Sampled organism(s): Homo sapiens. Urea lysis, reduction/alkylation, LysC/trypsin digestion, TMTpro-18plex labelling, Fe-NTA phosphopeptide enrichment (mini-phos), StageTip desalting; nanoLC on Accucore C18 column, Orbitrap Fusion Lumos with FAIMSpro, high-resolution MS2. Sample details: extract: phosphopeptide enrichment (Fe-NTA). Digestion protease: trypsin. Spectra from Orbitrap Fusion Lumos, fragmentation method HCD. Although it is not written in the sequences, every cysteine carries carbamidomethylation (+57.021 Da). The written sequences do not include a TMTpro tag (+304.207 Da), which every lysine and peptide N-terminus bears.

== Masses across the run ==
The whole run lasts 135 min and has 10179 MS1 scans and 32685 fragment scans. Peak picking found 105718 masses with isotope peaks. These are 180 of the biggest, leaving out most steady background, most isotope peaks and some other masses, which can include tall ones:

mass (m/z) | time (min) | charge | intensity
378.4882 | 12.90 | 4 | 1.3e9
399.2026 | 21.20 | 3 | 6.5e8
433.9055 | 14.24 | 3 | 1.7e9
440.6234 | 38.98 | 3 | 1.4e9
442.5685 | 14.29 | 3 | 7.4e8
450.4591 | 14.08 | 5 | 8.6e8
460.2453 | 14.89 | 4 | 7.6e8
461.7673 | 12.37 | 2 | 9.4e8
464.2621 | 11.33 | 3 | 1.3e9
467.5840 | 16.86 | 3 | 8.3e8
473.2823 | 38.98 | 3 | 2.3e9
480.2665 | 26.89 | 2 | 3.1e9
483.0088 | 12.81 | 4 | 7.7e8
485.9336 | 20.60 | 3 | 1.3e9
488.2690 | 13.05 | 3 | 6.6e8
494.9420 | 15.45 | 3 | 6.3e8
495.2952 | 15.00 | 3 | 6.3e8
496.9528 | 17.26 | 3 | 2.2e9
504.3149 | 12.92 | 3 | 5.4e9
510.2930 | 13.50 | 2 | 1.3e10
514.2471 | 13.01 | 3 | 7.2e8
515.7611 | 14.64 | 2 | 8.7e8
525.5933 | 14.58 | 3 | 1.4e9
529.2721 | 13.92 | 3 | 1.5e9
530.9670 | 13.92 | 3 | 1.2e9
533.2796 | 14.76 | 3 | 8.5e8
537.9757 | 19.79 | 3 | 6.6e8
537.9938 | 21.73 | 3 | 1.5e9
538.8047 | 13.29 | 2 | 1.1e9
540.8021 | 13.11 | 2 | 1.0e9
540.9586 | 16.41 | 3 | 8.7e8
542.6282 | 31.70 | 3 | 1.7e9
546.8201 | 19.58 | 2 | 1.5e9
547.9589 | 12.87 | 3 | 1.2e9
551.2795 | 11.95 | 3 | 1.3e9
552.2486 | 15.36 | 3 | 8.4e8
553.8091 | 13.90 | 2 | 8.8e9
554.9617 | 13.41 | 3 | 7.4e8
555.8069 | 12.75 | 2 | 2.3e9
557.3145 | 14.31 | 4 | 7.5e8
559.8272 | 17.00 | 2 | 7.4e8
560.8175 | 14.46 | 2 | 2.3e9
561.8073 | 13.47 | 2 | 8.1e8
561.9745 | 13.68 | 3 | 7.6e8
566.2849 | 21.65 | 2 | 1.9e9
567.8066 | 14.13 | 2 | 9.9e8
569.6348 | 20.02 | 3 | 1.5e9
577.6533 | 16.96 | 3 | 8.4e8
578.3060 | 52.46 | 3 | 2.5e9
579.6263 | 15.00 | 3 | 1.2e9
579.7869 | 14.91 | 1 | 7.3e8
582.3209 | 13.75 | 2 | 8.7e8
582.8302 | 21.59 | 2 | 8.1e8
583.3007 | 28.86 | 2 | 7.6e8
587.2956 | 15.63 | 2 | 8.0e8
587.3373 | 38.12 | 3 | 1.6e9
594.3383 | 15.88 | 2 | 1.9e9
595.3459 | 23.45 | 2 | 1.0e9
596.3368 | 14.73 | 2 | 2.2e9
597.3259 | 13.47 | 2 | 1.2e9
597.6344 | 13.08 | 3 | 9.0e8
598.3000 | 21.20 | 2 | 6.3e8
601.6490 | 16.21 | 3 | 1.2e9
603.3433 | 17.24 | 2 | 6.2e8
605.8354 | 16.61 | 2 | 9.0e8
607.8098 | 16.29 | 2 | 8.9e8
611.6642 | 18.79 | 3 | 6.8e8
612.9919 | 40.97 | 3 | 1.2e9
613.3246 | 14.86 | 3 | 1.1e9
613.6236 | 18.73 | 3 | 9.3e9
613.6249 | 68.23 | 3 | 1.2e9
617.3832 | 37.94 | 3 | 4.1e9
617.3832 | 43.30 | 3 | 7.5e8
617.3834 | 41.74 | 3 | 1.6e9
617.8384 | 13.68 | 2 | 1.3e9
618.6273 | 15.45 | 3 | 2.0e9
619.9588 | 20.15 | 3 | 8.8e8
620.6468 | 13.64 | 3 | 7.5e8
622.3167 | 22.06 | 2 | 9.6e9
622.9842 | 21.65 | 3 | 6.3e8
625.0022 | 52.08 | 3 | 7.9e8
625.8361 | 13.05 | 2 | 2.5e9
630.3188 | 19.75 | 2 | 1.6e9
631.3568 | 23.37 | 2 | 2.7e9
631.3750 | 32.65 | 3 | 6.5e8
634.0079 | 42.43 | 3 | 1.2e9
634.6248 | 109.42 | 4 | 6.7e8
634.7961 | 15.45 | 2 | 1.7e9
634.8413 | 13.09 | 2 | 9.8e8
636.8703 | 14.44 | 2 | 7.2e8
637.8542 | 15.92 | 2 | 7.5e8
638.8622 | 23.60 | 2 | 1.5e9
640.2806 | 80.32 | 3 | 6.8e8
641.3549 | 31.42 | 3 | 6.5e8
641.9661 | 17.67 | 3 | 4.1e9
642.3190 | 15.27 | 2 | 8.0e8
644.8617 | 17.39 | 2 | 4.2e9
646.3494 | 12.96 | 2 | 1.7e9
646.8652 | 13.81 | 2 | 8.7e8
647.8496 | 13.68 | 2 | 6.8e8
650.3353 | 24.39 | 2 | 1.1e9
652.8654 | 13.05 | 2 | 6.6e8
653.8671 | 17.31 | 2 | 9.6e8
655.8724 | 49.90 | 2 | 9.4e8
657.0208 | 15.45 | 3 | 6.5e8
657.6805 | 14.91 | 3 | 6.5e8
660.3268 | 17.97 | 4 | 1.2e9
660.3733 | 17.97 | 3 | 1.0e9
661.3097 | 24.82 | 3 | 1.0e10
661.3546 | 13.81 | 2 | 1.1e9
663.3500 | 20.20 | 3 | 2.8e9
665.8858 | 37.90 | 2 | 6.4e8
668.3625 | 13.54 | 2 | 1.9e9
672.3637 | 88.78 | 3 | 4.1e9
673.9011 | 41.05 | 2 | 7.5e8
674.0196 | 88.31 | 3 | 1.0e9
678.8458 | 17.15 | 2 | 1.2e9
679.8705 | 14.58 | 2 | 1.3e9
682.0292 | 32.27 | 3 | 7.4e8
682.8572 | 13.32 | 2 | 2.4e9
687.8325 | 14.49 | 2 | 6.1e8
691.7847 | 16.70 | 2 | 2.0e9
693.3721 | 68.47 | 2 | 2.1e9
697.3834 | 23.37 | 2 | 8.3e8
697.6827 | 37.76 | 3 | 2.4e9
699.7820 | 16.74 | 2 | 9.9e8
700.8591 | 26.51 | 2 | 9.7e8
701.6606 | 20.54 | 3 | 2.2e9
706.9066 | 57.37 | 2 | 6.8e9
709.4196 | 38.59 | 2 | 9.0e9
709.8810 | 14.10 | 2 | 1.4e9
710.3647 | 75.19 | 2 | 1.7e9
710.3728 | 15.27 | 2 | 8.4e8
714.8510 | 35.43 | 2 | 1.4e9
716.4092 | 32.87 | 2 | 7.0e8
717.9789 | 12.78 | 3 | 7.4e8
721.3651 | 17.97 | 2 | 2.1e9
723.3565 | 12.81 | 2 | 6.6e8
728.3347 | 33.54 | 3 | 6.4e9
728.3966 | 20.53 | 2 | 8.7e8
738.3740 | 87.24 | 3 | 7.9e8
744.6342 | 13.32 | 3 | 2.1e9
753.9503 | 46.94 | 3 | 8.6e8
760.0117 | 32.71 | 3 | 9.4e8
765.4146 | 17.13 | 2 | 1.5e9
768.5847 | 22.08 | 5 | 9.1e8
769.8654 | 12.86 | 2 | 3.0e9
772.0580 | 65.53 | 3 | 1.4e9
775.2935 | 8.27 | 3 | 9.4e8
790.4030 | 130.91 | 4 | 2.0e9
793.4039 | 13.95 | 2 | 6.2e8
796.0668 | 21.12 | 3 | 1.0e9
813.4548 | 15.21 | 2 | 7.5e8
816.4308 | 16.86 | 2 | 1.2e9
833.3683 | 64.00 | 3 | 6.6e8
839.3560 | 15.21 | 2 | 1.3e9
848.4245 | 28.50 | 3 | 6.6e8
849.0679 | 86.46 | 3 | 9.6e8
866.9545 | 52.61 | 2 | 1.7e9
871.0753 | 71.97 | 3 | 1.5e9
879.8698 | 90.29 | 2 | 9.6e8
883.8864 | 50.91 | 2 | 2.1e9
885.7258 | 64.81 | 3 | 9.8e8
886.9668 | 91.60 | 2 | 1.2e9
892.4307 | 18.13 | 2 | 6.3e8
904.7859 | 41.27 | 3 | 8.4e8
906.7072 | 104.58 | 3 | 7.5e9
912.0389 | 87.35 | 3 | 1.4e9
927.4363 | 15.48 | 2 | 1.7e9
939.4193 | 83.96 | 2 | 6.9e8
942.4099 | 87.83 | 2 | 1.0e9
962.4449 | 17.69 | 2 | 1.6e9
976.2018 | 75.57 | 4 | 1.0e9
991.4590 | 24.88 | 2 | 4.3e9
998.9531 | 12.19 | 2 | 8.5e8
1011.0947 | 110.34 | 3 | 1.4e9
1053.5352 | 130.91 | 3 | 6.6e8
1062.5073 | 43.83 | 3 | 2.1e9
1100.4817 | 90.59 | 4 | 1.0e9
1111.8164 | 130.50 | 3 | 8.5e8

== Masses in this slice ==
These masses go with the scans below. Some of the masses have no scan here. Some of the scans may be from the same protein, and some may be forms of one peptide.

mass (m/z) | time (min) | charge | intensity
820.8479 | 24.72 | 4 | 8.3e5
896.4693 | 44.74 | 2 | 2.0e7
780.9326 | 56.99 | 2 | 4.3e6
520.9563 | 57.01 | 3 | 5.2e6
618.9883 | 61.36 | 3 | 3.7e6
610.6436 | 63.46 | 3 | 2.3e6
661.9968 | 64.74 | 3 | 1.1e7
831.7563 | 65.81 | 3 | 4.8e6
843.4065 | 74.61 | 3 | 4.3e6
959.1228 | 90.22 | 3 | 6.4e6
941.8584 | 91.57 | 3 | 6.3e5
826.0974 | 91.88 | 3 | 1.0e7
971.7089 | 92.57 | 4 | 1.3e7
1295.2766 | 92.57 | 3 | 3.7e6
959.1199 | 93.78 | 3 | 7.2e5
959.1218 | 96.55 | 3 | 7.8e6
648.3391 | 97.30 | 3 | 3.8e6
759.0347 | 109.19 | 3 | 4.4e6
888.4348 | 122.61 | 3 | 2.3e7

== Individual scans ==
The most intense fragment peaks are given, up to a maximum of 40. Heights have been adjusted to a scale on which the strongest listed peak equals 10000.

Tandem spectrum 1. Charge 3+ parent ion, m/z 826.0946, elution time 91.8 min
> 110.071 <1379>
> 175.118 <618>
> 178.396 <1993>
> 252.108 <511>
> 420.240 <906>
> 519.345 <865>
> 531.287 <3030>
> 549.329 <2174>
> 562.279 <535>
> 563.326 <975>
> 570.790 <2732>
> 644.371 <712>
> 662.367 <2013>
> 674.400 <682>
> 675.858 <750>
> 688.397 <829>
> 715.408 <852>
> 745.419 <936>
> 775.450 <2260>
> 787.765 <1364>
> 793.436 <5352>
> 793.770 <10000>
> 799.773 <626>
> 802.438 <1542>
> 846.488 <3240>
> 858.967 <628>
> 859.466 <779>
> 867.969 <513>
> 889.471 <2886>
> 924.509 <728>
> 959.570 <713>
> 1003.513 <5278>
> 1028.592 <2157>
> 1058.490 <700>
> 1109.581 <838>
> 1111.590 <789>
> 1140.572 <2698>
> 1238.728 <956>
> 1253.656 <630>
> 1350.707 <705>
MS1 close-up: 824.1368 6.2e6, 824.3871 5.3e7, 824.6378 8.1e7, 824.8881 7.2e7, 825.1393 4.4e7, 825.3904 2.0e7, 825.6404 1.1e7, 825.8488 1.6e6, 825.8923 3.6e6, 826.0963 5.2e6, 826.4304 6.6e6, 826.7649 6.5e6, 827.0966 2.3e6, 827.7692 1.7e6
First choice: DLELALS[Phospho]PIHNSSALPTTGR
Probability: 0.99
Could also be: none found
Source protein: Serine/threonine-protein kinase greatwall (MASTL, Q96GX5)
Fragment ions: 175.118 -> y1 | 531.287 -> y5 | 644.371 -> y6 | 715.408 -> y7 | 802.438 -> y8 | 889.471 -> y9 | 1003.513 -> y10 | 1140.572 -> y11 | 570.790 -> y11++ | 1253.656 -> y12 | 1350.707 -> y13 | 675.858 -> y13++ | 420.240 -> b1 | 662.367 -> b3 | 775.450 -> b4 | 846.488 -> b5 | 959.570 -> b6 | 562.279 -> y11-NH3++ | 858.967 -> y17-H3PO4++ | 1028.592 -> b7-H3PO4 | 1238.728 -> b9-H3PO4 | 688.397 -> b10-H3PO4++ | 745.419 -> b11-H3PO4++ | 867.969 -> b14-H3PO4++ | 924.509 -> b15-H3PO4++ | 793.436 -> prec-H3PO4+++ | 252.108 -> internal-HN | 110.071 -> H immonium | 793.770 -> prec-H3PO4+++ isotope | 859.466 -> y17-H3PO4++ isotope

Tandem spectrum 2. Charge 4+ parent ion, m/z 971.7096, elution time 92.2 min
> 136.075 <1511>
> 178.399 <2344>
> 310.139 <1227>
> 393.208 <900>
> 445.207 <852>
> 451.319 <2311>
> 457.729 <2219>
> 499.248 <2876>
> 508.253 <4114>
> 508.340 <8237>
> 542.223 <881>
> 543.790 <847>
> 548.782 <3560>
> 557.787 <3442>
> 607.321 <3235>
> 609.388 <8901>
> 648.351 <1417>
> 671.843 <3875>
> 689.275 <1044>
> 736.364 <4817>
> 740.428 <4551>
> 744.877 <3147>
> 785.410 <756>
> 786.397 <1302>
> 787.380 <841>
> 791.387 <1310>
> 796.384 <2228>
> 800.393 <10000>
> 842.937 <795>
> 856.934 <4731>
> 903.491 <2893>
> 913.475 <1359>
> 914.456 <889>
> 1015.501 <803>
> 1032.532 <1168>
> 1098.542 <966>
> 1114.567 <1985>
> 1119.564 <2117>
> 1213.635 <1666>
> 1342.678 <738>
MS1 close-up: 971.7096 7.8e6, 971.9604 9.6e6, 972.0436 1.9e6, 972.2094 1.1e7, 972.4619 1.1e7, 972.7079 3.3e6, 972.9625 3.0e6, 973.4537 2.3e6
First choice: DIDHETVVEEQIIGENS[Phospho]PPDYSEYMTGK
Probability: 0.98
Could also be: none found
Source protein: Transcriptional repressor protein YY1 (YY1, P25490)
Fragment ions: 451.319 -> y1 | 508.340 -> y2 | 609.388 -> y3 | 740.428 -> y4 | 903.491 -> y5 | 1032.532 -> y6 | 1119.564 -> y7 | 796.384 -> y11++ | 648.351 -> b3 | 785.410 -> b4 | 393.208 -> b4++ | 914.456 -> b5 | 457.729 -> b5++ | 1015.501 -> b6 | 508.253 -> b6++ | 1114.567 -> b7 | 557.787 -> b7++ | 1213.635 -> b8 | 607.321 -> b8++ | 1342.678 -> b9 | 671.843 -> b9++ | 736.364 -> b10++ | 800.393 -> b11++ | 856.934 -> b12++ | 913.475 -> b13++ | 787.380 -> y11-H2O++ | 499.248 -> b6-H2O++ | 548.782 -> b7-H2O++ | 791.387 -> b11-H2O++ | 310.139 -> internal-PPD | 689.275 -> internal-PPDYSE | 136.075 -> Y immonium

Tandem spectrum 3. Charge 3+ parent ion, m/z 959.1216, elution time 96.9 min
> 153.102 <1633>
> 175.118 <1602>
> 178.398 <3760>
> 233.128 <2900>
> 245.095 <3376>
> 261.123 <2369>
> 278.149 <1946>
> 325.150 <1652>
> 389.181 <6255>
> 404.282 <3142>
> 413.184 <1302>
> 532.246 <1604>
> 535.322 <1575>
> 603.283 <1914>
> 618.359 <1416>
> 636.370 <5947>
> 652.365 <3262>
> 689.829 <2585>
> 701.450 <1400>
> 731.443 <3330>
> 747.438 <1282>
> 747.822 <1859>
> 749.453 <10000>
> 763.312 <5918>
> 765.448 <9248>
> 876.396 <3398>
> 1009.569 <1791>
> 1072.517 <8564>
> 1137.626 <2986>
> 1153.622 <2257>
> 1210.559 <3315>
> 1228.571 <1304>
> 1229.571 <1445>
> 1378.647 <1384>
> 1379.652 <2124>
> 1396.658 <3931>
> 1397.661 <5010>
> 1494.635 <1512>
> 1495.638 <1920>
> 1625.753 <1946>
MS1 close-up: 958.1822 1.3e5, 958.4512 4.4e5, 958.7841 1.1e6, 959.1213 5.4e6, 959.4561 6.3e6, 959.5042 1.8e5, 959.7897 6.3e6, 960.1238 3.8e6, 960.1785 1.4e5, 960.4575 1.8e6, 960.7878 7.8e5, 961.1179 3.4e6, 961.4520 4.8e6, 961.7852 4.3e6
First choice: VMTIPYQPM[Oxidation]PASS[Phospho]PVICAGGQDR
Probability: 0.99
Could also be: none found
Source protein: Poly(rC)-binding protein 1 (PCBP1, Q15365)
Fragment ions: 175.118 -> y1 | 532.246 -> y5 | 603.283 -> y6 | 763.312 -> y7 | 876.396 -> y8 | 1072.517 -> y10 | 1494.635 -> y14 | 747.822 -> y14++ | 404.282 -> b1 | 535.322 -> b2 | 636.370 -> b3 | 749.453 -> b4 | 1009.569 -> b6 | 1137.626 -> b7 | 1228.571 -> y12-H3PO4 | 1396.658 -> y14-H3PO4 | 618.359 -> b3-H2O | 731.443 -> b4-H2O | 233.128 -> internal-PY-CO | 245.095 -> internal-PM[Oxidation] | 261.123 -> internal-PY | 389.181 -> internal-PYQ | 413.184 -> internal-PM[Oxidation]PA | 1229.571 -> y12-H3PO4 isotope | 1397.661 -> y14-H3PO4 isotope | 1495.638 -> y14 isotope

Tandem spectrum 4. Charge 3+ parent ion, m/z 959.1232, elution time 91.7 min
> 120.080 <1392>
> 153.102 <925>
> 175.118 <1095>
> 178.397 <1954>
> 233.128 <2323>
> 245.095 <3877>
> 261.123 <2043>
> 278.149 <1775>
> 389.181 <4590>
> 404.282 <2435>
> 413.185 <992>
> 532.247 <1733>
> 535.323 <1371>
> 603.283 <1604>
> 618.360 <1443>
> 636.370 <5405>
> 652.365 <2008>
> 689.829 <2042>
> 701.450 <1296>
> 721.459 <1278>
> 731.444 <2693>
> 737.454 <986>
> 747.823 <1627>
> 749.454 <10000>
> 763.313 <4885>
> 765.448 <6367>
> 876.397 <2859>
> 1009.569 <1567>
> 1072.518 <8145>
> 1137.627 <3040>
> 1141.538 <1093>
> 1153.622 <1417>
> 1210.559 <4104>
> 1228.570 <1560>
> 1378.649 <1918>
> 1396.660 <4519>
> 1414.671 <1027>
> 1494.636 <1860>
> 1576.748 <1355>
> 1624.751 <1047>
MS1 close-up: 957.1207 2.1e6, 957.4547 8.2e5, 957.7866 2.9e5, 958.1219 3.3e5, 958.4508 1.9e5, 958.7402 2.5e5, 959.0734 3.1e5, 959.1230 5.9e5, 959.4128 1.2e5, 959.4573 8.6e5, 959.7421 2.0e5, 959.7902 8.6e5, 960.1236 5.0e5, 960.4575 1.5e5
Same precursor as scan 3, but 5 min earlier. Shared peaks include that scan's y1, y5, y6, y7, y8, y10, y14 and y14++.
First choice: VMTIPYQPM[Oxidation]PASS[Phospho]PVICAGGQDR
Probability: 0.95
Could also be: VMTIPYQPM[Oxidation]PAS[Phospho]SPVICAGGQDR, 0.05
Source protein: Poly(rC)-binding protein 1 (PCBP1, Q15365)
Fragment ions for the first candidate: 175.118 -> y1 | 532.247 -> y5 | 603.283 -> y6 | 763.313 -> y7 | 876.397 -> y8 | 1072.518 -> y10 | 1494.636 -> y14 | 747.823 -> y14++ | 404.282 -> b1 | 535.323 -> b2 | 636.370 -> b3 | 749.454 -> b4 | 1009.569 -> b6 | 1137.627 -> b7 | 1141.538 -> y11-H3PO4 | 1228.570 -> y12-H3PO4 | 1396.660 -> y14-H3PO4 | 618.360 -> b3-H2O | 731.444 -> b4-H2O | 721.459 -> a4 | 233.128 -> internal-PY-CO | 245.095 -> internal-PM[Oxidation] | 261.123 -> internal-PY | 389.181 -> internal-PYQ | 413.185 -> internal-PM[Oxidation]PA

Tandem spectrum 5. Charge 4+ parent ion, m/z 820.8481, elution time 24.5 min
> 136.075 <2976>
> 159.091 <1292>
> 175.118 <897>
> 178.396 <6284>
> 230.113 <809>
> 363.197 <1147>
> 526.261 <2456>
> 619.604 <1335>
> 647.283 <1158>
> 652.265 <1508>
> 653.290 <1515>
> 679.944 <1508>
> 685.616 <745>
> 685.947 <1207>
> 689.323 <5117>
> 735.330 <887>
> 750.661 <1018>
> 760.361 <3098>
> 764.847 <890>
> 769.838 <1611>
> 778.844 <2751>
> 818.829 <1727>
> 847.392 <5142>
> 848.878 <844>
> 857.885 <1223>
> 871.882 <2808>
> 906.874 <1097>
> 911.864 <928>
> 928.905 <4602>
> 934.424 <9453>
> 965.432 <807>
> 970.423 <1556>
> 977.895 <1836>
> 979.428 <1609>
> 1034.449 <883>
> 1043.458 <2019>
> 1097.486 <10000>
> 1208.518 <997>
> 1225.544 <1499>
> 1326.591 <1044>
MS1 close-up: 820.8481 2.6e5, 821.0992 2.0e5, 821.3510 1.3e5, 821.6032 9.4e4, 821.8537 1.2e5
First choice: S[Phospho]HSDNDRPNCSWNTQYSSAYYTSR
Probability: 0.80
Could also be: SHS[Phospho]DNDRPNCSWNTQYSSAYYTSR, 0.20
Source protein: Isoform 3 of Serine/arginine-rich splicing factor 10 (SRSF10, O75494-3)
Fragment ions for the first candidate: 175.118 -> y1 | 363.197 -> y3 | 526.261 -> y4 | 689.323 -> y5 | 760.361 -> y6 | 847.392 -> y7 | 934.424 -> y8 | 1097.486 -> y9 | 1225.544 -> y10 | 1326.591 -> y11 | 647.283 -> b8++ | 977.895 -> b13++ | 652.265 -> b13+++ | 685.947 -> b14+++ | 1208.518 -> y10-NH3 | 735.330 -> b10-H3PO4++ | 778.844 -> b11-H3PO4++ | 818.829 -> b11-H2O++ | 871.882 -> b12-H3PO4++ | 911.864 -> b12-H2O++ | 928.905 -> b13-H3PO4++ | 979.428 -> b14-H3PO4++ | 1043.458 -> b15-H3PO4++ | 230.113 -> internal-TQ | 136.075 -> Y immonium | 159.091 -> W immonium

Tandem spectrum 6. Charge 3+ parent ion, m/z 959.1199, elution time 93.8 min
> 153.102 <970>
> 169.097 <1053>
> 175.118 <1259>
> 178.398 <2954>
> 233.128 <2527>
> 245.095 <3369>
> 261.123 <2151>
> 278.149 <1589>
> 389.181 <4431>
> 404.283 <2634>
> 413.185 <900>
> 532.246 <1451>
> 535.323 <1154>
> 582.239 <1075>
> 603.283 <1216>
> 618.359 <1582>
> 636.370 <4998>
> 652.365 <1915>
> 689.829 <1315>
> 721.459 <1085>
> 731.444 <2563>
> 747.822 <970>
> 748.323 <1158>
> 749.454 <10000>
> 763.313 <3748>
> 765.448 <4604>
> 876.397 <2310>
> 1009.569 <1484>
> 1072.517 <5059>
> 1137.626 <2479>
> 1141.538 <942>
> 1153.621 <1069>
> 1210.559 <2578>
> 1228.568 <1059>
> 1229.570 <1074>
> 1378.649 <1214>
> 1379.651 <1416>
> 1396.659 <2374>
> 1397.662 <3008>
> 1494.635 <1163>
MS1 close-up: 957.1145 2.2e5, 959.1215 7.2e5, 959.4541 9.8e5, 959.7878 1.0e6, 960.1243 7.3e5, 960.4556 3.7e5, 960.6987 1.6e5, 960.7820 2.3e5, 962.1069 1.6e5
Same precursor as scan 3, but 3 min earlier. Shared peaks include scan 3's y1, y5, y6, y7, y8, y10, y14 and y14++.
First choice: VMTIPYQPM[Oxidation]PASS[Phospho]PVICAGGQDR
Probability: 0.95
Could also be: VMTIPYQPM[Oxidation]PAS[Phospho]SPVICAGGQDR, 0.05
Source protein: Poly(rC)-binding protein 1 (PCBP1, Q15365)
Fragment ions for the first candidate: 175.118 -> y1 | 532.246 -> y5 | 603.283 -> y6 | 763.313 -> y7 | 876.397 -> y8 | 1072.517 -> y10 | 1494.635 -> y14 | 747.822 -> y14++ | 404.283 -> b1 | 535.323 -> b2 | 636.370 -> b3 | 749.454 -> b4 | 1009.569 -> b6 | 1137.626 -> b7 | 1141.538 -> y11-H3PO4 | 1228.568 -> y12-H3PO4 | 1396.659 -> y14-H3PO4 | 618.359 -> b3-H2O | 731.444 -> b4-H2O | 721.459 -> a4 | 169.097 -> internal-PA | 233.128 -> internal-PY-CO | 245.095 -> internal-PM[Oxidation] | 261.123 -> internal-PY | 389.181 -> internal-PYQ | 413.185 -> internal-PM[Oxidation]PA | 748.323 -> y14++ isotope | 1229.570 -> y12-H3PO4 isotope | 1397.662 -> y14-H3PO4 isotope

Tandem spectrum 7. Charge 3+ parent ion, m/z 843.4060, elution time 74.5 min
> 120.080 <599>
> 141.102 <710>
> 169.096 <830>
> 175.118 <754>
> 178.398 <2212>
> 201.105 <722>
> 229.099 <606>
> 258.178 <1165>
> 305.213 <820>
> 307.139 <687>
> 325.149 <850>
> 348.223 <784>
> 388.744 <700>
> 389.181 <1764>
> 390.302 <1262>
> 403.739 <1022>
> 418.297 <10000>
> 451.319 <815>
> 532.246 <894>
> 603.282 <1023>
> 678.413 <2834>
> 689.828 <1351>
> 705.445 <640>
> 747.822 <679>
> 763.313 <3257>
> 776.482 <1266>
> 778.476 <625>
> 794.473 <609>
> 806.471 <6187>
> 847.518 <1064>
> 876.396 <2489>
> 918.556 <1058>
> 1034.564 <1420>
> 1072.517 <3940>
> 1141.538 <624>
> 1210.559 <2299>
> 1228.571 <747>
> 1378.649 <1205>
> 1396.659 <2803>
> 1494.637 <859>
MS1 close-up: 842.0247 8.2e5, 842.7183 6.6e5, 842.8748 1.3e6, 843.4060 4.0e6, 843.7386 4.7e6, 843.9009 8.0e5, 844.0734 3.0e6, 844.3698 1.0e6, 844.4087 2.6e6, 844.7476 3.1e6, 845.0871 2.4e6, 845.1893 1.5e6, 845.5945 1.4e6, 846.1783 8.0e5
Relative to scan 6, the neutral mass is about 347.14 Da lighter. Recurring here: that scan's y1, y5, y6, y7, y8, y10, y14 and y14++.
First choice: IPYQPMPASS[Phospho]PVICAGGQDR
Probability: 0.95
Could also be: IPYQPMPAS[Phospho]SPVICAGGQDR, 0.05
Source protein: Poly(rC)-binding protein 1 (PCBP1, Q15365)
Fragment ions for the first candidate: 175.118 -> y1 | 532.246 -> y5 | 603.282 -> y6 | 763.313 -> y7 | 876.396 -> y8 | 1072.517 -> y10 | 1494.637 -> y14 | 747.822 -> y14++ | 418.297 -> b1 | 678.413 -> b3 | 806.471 -> b4 | 1034.564 -> b6 | 1141.538 -> y11-H3PO4 | 1228.571 -> y12-H3PO4 | 1396.659 -> y14-H3PO4 | 390.302 -> a1 | 778.476 -> a4 | 141.102 -> internal-PA-CO | 169.096 -> internal-PA | 201.105 -> internal-PM-CO | 229.099 -> internal-PM | 389.181 -> internal-PYQ | 305.213 -> intact tag

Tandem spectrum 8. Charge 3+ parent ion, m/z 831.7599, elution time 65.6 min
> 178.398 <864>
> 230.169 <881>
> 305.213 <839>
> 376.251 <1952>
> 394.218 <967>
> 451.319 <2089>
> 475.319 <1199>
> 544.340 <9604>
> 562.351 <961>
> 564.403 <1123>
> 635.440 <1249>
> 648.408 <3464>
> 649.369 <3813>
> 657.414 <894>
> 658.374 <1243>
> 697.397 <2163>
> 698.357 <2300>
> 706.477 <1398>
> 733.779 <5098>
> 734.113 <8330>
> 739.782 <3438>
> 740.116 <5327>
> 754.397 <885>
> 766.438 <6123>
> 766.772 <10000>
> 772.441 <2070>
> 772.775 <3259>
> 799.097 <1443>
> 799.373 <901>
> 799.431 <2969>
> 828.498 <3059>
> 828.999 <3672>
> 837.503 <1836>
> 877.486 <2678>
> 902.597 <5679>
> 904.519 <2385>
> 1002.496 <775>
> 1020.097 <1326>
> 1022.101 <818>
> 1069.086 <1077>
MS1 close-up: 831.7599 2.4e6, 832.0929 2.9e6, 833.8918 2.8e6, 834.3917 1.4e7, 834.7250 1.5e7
First choice: AVS[Phospho]PPPS[Phospho]PRAS[Phospho]PVAALK
Probability: 0.98
Could also be: none found
Source protein: Trinucleotide repeat-containing gene 18 protein (TNRC18, O15417)
Fragment ions: 451.319 -> y1 | 564.403 -> y2 | 635.440 -> y3 | 706.477 -> y4 | 902.597 -> y6 | 697.397 -> y10++ | 376.251 -> b1 | 475.319 -> b2 | 648.408 -> y10-H3PO4++ | 877.486 -> y14-H3PO4++ | 544.340 -> b3-H3PO4 | 1002.496 -> b7-H3PO4 | 799.097 -> prec-H3PO4+++ | 305.213 -> intact tag | 799.431 -> prec-H3PO4+++ isotope

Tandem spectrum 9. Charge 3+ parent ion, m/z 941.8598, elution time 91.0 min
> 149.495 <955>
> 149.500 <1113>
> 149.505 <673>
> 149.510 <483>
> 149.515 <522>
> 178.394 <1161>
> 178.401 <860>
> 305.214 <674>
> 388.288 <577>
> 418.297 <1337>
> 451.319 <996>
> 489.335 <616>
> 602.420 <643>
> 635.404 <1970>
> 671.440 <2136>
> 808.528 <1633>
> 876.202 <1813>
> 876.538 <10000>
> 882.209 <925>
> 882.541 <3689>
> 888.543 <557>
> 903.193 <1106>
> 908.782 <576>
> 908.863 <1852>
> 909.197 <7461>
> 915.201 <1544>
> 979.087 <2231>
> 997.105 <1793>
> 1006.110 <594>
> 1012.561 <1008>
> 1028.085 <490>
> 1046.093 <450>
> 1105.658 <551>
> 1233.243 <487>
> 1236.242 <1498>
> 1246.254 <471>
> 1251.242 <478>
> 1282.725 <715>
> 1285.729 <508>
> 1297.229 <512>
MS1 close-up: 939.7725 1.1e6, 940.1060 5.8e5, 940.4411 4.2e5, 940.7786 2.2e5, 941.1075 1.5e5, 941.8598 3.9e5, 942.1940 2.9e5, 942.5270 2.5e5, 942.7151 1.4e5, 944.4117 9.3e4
First choice: LALS[Phospho]PEDKPIRLS[Phospho]PSK
Probability: 0.90
Could also be: none found
Source protein: Trinucleotide repeat-containing gene 18 protein (TNRC18, O15417)
Fragment ions: 451.319 -> y1 | 635.404 -> y3 | 1028.085 -> y12++ | 418.297 -> b1 | 489.335 -> b2 | 602.420 -> b3 | 808.528 -> y9-H3PO4++ | 979.087 -> y12-H3PO4++ | 671.440 -> b4-H3PO4 | 1012.561 -> b7-H3PO4 | 1046.093 -> b13-H3PO4++ | 909.197 -> prec-H3PO4+++ | 305.214 -> intact tag

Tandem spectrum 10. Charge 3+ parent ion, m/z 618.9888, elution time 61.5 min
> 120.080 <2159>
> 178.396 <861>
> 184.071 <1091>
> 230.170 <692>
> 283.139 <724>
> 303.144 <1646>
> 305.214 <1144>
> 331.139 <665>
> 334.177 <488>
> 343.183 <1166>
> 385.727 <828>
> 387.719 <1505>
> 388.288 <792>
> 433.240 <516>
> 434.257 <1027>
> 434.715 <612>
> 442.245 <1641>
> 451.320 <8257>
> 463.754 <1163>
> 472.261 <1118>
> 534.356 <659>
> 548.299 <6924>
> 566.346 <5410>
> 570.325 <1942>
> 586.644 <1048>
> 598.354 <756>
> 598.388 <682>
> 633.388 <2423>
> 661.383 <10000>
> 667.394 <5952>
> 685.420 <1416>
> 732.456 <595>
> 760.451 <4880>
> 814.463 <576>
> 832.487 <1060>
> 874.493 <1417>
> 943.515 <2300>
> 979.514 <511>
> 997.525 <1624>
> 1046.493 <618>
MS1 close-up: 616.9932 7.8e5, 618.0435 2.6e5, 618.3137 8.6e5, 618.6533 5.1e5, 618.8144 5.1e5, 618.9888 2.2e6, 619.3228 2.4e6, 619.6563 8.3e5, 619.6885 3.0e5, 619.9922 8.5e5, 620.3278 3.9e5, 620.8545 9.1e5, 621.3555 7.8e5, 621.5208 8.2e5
First choice: ENIVNS[Phospho]FTDK
Probability: 0.99
Could also be: none found
Source protein: Serine/threonine-protein kinase greatwall (MASTL, Q96GX5)
Fragment ions: 451.320 -> y1 | 566.346 -> y2 | 667.394 -> y3 | 814.463 -> y4 | 434.257 -> b1 | 548.299 -> b2 | 661.383 -> b3 | 760.451 -> b4 | 874.493 -> b5 | 442.245 -> y5-H3PO4++ | 997.525 -> y6-H3PO4 | 943.515 -> b6-H3PO4 | 633.388 -> a3 | 732.456 -> a4 | 120.080 -> F immonium | 305.214 -> intact tag

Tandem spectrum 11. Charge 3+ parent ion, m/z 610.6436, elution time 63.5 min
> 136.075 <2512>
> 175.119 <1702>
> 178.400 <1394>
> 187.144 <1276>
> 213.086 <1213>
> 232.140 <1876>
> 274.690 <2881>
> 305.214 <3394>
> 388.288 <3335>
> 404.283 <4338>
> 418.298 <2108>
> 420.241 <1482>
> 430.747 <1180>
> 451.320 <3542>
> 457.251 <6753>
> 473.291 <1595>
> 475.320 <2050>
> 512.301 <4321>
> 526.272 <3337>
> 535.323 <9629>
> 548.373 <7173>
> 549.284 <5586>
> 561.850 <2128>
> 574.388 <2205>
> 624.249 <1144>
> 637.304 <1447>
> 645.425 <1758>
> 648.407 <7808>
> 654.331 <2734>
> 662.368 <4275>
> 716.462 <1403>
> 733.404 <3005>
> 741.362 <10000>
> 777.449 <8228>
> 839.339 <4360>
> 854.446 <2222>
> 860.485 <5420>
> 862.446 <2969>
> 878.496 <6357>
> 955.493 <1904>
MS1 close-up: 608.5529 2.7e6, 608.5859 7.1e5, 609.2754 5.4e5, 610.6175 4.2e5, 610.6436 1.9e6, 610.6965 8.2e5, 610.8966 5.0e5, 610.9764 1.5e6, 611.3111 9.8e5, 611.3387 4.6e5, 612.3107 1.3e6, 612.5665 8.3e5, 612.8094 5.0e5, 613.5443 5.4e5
First choice: VMLETLSQS[Phospho]PQGR
Probability: 0.99
Could also be: none found
Source protein: Poly(rC)-binding protein 1 (PCBP1, Q15365)
Fragment ions: 175.119 -> y1 | 232.140 -> y2 | 457.251 -> y4 | 624.249 -> y5 | 839.339 -> y7 | 404.283 -> b1 | 535.323 -> b2 | 648.407 -> b3 | 777.449 -> b4 | 878.496 -> b5 | 526.272 -> y5-H3PO4 | 654.331 -> y6-H3PO4 | 741.362 -> y7-H3PO4 | 854.446 -> y8-H3PO4 | 955.493 -> y9-H3PO4 | 860.485 -> b5-H2O | 305.214 -> intact tag

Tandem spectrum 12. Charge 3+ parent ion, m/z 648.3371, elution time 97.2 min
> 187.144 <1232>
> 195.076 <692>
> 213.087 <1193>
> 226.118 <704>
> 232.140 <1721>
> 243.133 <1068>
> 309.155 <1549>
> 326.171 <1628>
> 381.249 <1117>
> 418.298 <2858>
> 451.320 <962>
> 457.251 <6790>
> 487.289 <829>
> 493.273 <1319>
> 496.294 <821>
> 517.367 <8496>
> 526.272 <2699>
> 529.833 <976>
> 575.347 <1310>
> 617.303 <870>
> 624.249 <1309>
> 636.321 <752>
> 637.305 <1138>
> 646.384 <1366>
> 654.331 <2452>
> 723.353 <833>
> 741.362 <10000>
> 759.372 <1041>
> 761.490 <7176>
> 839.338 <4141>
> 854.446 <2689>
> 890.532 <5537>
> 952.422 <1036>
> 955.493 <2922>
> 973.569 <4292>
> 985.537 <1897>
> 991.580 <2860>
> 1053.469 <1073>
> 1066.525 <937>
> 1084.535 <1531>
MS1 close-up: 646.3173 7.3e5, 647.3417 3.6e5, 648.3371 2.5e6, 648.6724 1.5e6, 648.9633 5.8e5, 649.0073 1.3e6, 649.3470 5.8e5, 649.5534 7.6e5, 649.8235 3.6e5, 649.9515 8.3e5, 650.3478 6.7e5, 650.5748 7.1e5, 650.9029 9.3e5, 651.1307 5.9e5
Against scan 11, the neutral mass is about 113.08 Da heavier. Recurring here: that scan's y2, y4, y5 and y7. Shifted by that mass: that scan's b1 to 517.367 (b2 here), b3 to 761.490 (b4 here), b4 to 890.532 (b5 here), b5 to 991.580 (b6 here).
First choice: LVMLETLSQS[Phospho]PQGR
Probability: 0.99
Could also be: none found
Source protein: Poly(rC)-binding protein 1 (PCBP1, Q15365)
Fragment ions: 232.140 -> y2 | 457.251 -> y4 | 624.249 -> y5 | 839.338 -> y7 | 952.422 -> y8 | 1053.469 -> y9 | 418.298 -> b1 | 517.367 -> b2 | 761.490 -> b4 | 890.532 -> b5 | 991.580 -> b6 | 526.272 -> y5-H3PO4 | 654.331 -> y6-H3PO4 | 741.362 -> y7-H3PO4 | 854.446 -> y8-H3PO4 | 955.493 -> y9-H3PO4 | 1084.535 -> y10-H3PO4 | 973.569 -> b6-H2O | 226.118 -> internal-PQ | 243.133 -> internal-LE

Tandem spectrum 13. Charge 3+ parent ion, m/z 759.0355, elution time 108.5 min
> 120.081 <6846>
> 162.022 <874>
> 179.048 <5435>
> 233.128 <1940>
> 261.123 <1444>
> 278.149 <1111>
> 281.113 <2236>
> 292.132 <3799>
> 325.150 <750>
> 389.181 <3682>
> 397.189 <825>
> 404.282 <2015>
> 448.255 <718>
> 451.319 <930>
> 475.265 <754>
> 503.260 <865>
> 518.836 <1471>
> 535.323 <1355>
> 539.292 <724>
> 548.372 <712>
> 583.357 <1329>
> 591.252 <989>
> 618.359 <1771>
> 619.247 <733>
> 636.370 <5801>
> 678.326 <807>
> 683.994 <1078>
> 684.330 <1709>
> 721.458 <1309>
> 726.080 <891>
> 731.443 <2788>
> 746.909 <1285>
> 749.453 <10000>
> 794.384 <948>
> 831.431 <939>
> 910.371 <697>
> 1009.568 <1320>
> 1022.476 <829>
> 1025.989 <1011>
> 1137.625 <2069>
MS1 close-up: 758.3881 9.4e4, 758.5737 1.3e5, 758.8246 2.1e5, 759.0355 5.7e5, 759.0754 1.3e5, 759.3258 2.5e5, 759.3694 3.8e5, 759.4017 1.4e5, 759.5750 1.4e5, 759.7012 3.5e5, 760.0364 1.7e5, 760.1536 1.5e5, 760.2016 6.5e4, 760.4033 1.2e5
Against scan 6, this peptide measures about 600.25 Da lighter. Shared peaks include scan 6's b1, b2, b3, b4, b6 and b7.
First choice: VMTIPYQPMPASS[Phospho]PVIC
Probability: 0.80
Could also be: VMTIPYQPMPAS[Phospho]SPVIC, 0.15
Source protein: Poly(rC)-binding protein 1 (PCBP1, Q15365)
Fragment ions for the first candidate: 179.048 -> y1 | 292.132 -> y2 | 910.371 -> y8 | 404.282 -> b1 | 535.323 -> b2 | 636.370 -> b3 | 749.453 -> b4 | 1009.568 -> b6 | 1137.625 -> b7 | 618.359 -> b3-H2O | 731.443 -> b4-H2O | 721.458 -> a4 | 233.128 -> internal-PY-CO | 261.123 -> internal-PY | 389.181 -> internal-PYQ | 397.189 -> internal-PMPA | 619.247 -> internal-PASS[Phospho]PV

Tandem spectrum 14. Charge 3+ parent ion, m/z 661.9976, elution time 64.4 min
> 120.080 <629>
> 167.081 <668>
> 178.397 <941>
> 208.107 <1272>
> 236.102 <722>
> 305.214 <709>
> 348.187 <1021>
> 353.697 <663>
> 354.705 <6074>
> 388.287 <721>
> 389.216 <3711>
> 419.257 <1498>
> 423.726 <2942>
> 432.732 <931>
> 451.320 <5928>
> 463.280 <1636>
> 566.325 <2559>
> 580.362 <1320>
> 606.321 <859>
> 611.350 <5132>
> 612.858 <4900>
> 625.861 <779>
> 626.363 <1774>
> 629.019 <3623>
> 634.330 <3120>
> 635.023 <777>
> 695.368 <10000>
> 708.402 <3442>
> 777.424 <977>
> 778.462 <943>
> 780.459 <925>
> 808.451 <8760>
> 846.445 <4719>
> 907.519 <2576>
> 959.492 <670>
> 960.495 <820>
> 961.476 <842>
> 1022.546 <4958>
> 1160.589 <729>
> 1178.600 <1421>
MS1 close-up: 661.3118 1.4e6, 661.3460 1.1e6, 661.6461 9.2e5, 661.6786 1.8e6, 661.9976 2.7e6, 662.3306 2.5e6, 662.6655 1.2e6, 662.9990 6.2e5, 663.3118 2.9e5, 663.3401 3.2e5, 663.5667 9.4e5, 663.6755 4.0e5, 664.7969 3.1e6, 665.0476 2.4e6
First choice: NFELVDSS[Phospho]PCK
Probability: 0.95
Could also be: none found
Source protein: Serine/threonine-protein kinase greatwall (MASTL, Q96GX5)
Fragment ions: 451.320 -> y1 | 611.350 -> y2 | 708.402 -> y3 | 354.705 -> y3++ | 419.257 -> b1 | 566.325 -> b2 | 695.368 -> b3 | 808.451 -> b4 | 907.519 -> b5 | 1022.546 -> b6 | 777.424 -> y4-H3PO4 | 389.216 -> y4-H3PO4++ | 432.732 -> y5-H3PO4++ | 1178.600 -> b8-H3PO4 | 780.459 -> a4 | 120.080 -> F immonium | 305.214 -> intact tag

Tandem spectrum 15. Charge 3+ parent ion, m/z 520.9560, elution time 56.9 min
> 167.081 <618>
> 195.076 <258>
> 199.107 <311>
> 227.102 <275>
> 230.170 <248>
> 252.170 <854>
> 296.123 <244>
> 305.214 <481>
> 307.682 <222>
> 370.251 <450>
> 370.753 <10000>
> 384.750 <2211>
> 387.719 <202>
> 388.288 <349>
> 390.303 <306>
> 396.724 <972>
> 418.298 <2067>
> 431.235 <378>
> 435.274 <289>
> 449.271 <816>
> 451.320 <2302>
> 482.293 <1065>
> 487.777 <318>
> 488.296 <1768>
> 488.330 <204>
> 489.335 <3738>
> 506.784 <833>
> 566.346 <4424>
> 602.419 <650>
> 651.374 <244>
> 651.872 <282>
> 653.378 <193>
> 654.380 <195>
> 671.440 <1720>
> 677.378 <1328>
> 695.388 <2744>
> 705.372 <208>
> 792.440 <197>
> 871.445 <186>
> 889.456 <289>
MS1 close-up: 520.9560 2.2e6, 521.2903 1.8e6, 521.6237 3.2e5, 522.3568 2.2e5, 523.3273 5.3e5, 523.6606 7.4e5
Against scan 9, the neutral mass is about 1262.71 Da lighter. Recurring here: scan 9's b1, b2, b3 and y1. Shifted by that mass, divided by the ion's charge: that scan's y12++ to 396.724 (y4++ here).
First choice: LALS[Phospho]PEDK
Probability: 0.99
Could also be: none found
Source protein: Trinucleotide repeat-containing gene 18 protein (TNRC18, O15417)
Fragment ions: 451.320 -> y1 | 566.346 -> y2 | 695.388 -> y3 | 792.440 -> y4 | 396.724 -> y4++ | 418.298 -> b1 | 489.335 -> b2 | 602.419 -> b3 | 677.378 -> y3-H2O | 387.719 -> y4-H2O++ | 431.235 -> y5-H3PO4++ | 487.777 -> y6-H3PO4++ | 671.440 -> b4-H3PO4 | 390.303 -> a1 | 488.296 -> prec-H3PO4+++ | 199.107 -> internal-PE-CO | 227.102 -> internal-PE | 305.214 -> intact tag

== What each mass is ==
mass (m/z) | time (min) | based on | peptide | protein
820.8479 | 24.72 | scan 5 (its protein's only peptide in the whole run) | S[Phospho]HSDNDRPNCSWNTQYSSAYYTSR (site uncertain) | SRSF10 (rests on one peptide)
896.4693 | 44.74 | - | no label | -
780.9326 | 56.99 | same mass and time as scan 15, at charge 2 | LALS[Phospho]PEDK | TNRC18
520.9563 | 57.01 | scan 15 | LALS[Phospho]PEDK | TNRC18
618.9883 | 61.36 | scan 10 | ENIVNS[Phospho]FTDK | MASTL
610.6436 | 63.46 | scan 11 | VMLETLSQS[Phospho]PQGR | PCBP1
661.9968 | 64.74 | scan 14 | NFELVDSS[Phospho]PCK | MASTL
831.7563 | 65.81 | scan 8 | AVS[Phospho]PPPS[Phospho]PRAS[Phospho]PVAALK | TNRC18
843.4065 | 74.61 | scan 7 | IPYQPMPASS[Phospho]PVICAGGQDR (site uncertain) | PCBP1
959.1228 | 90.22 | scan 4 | VMTIPYQPM[Oxidation]PASS[Phospho]PVICAGGQDR (site uncertain) | PCBP1
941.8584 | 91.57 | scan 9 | LALS[Phospho]PEDKPIRLS[Phospho]PSK | TNRC18
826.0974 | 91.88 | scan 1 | DLELALS[Phospho]PIHNSSALPTTGR | MASTL
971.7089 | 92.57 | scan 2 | DIDHETVVEEQIIGENS[Phospho]PPDYSEYMTGK | YY1
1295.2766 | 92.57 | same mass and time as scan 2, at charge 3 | DIDHETVVEEQIIGENS[Phospho]PPDYSEYMTGK | YY1
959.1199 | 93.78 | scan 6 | VMTIPYQPM[Oxidation]PASS[Phospho]PVICAGGQDR (site uncertain) | PCBP1
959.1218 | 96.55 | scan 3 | VMTIPYQPM[Oxidation]PASS[Phospho]PVICAGGQDR | PCBP1
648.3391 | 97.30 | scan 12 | LVMLETLSQS[Phospho]PQGR | PCBP1
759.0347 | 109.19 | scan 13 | VMTIPYQPMPASS[Phospho]PVIC (site uncertain) | PCBP1
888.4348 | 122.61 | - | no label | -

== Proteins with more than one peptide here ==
- Scans 1, 10 and 14: 3 peptides of Serine/threonine-protein kinase greatwall (MASTL, Q96GX5). These scans cover residues 364-383, 446-456 and 507-516 of its 879 residues.
- Scans 3, 4, 6, 7, 11, 12 and 13: 5 peptides of Poly(rC)-binding protein 1 (PCBP1, Q15365). These scans cover residues 164-200 of its 356 residues.
- Scans 8, 9 and 15: 3 peptides of Trinucleotide repeat-containing gene 18 protein (TNRC18, O15417). These scans cover residues 989-1005 and 1124-1139 of its 2968 residues.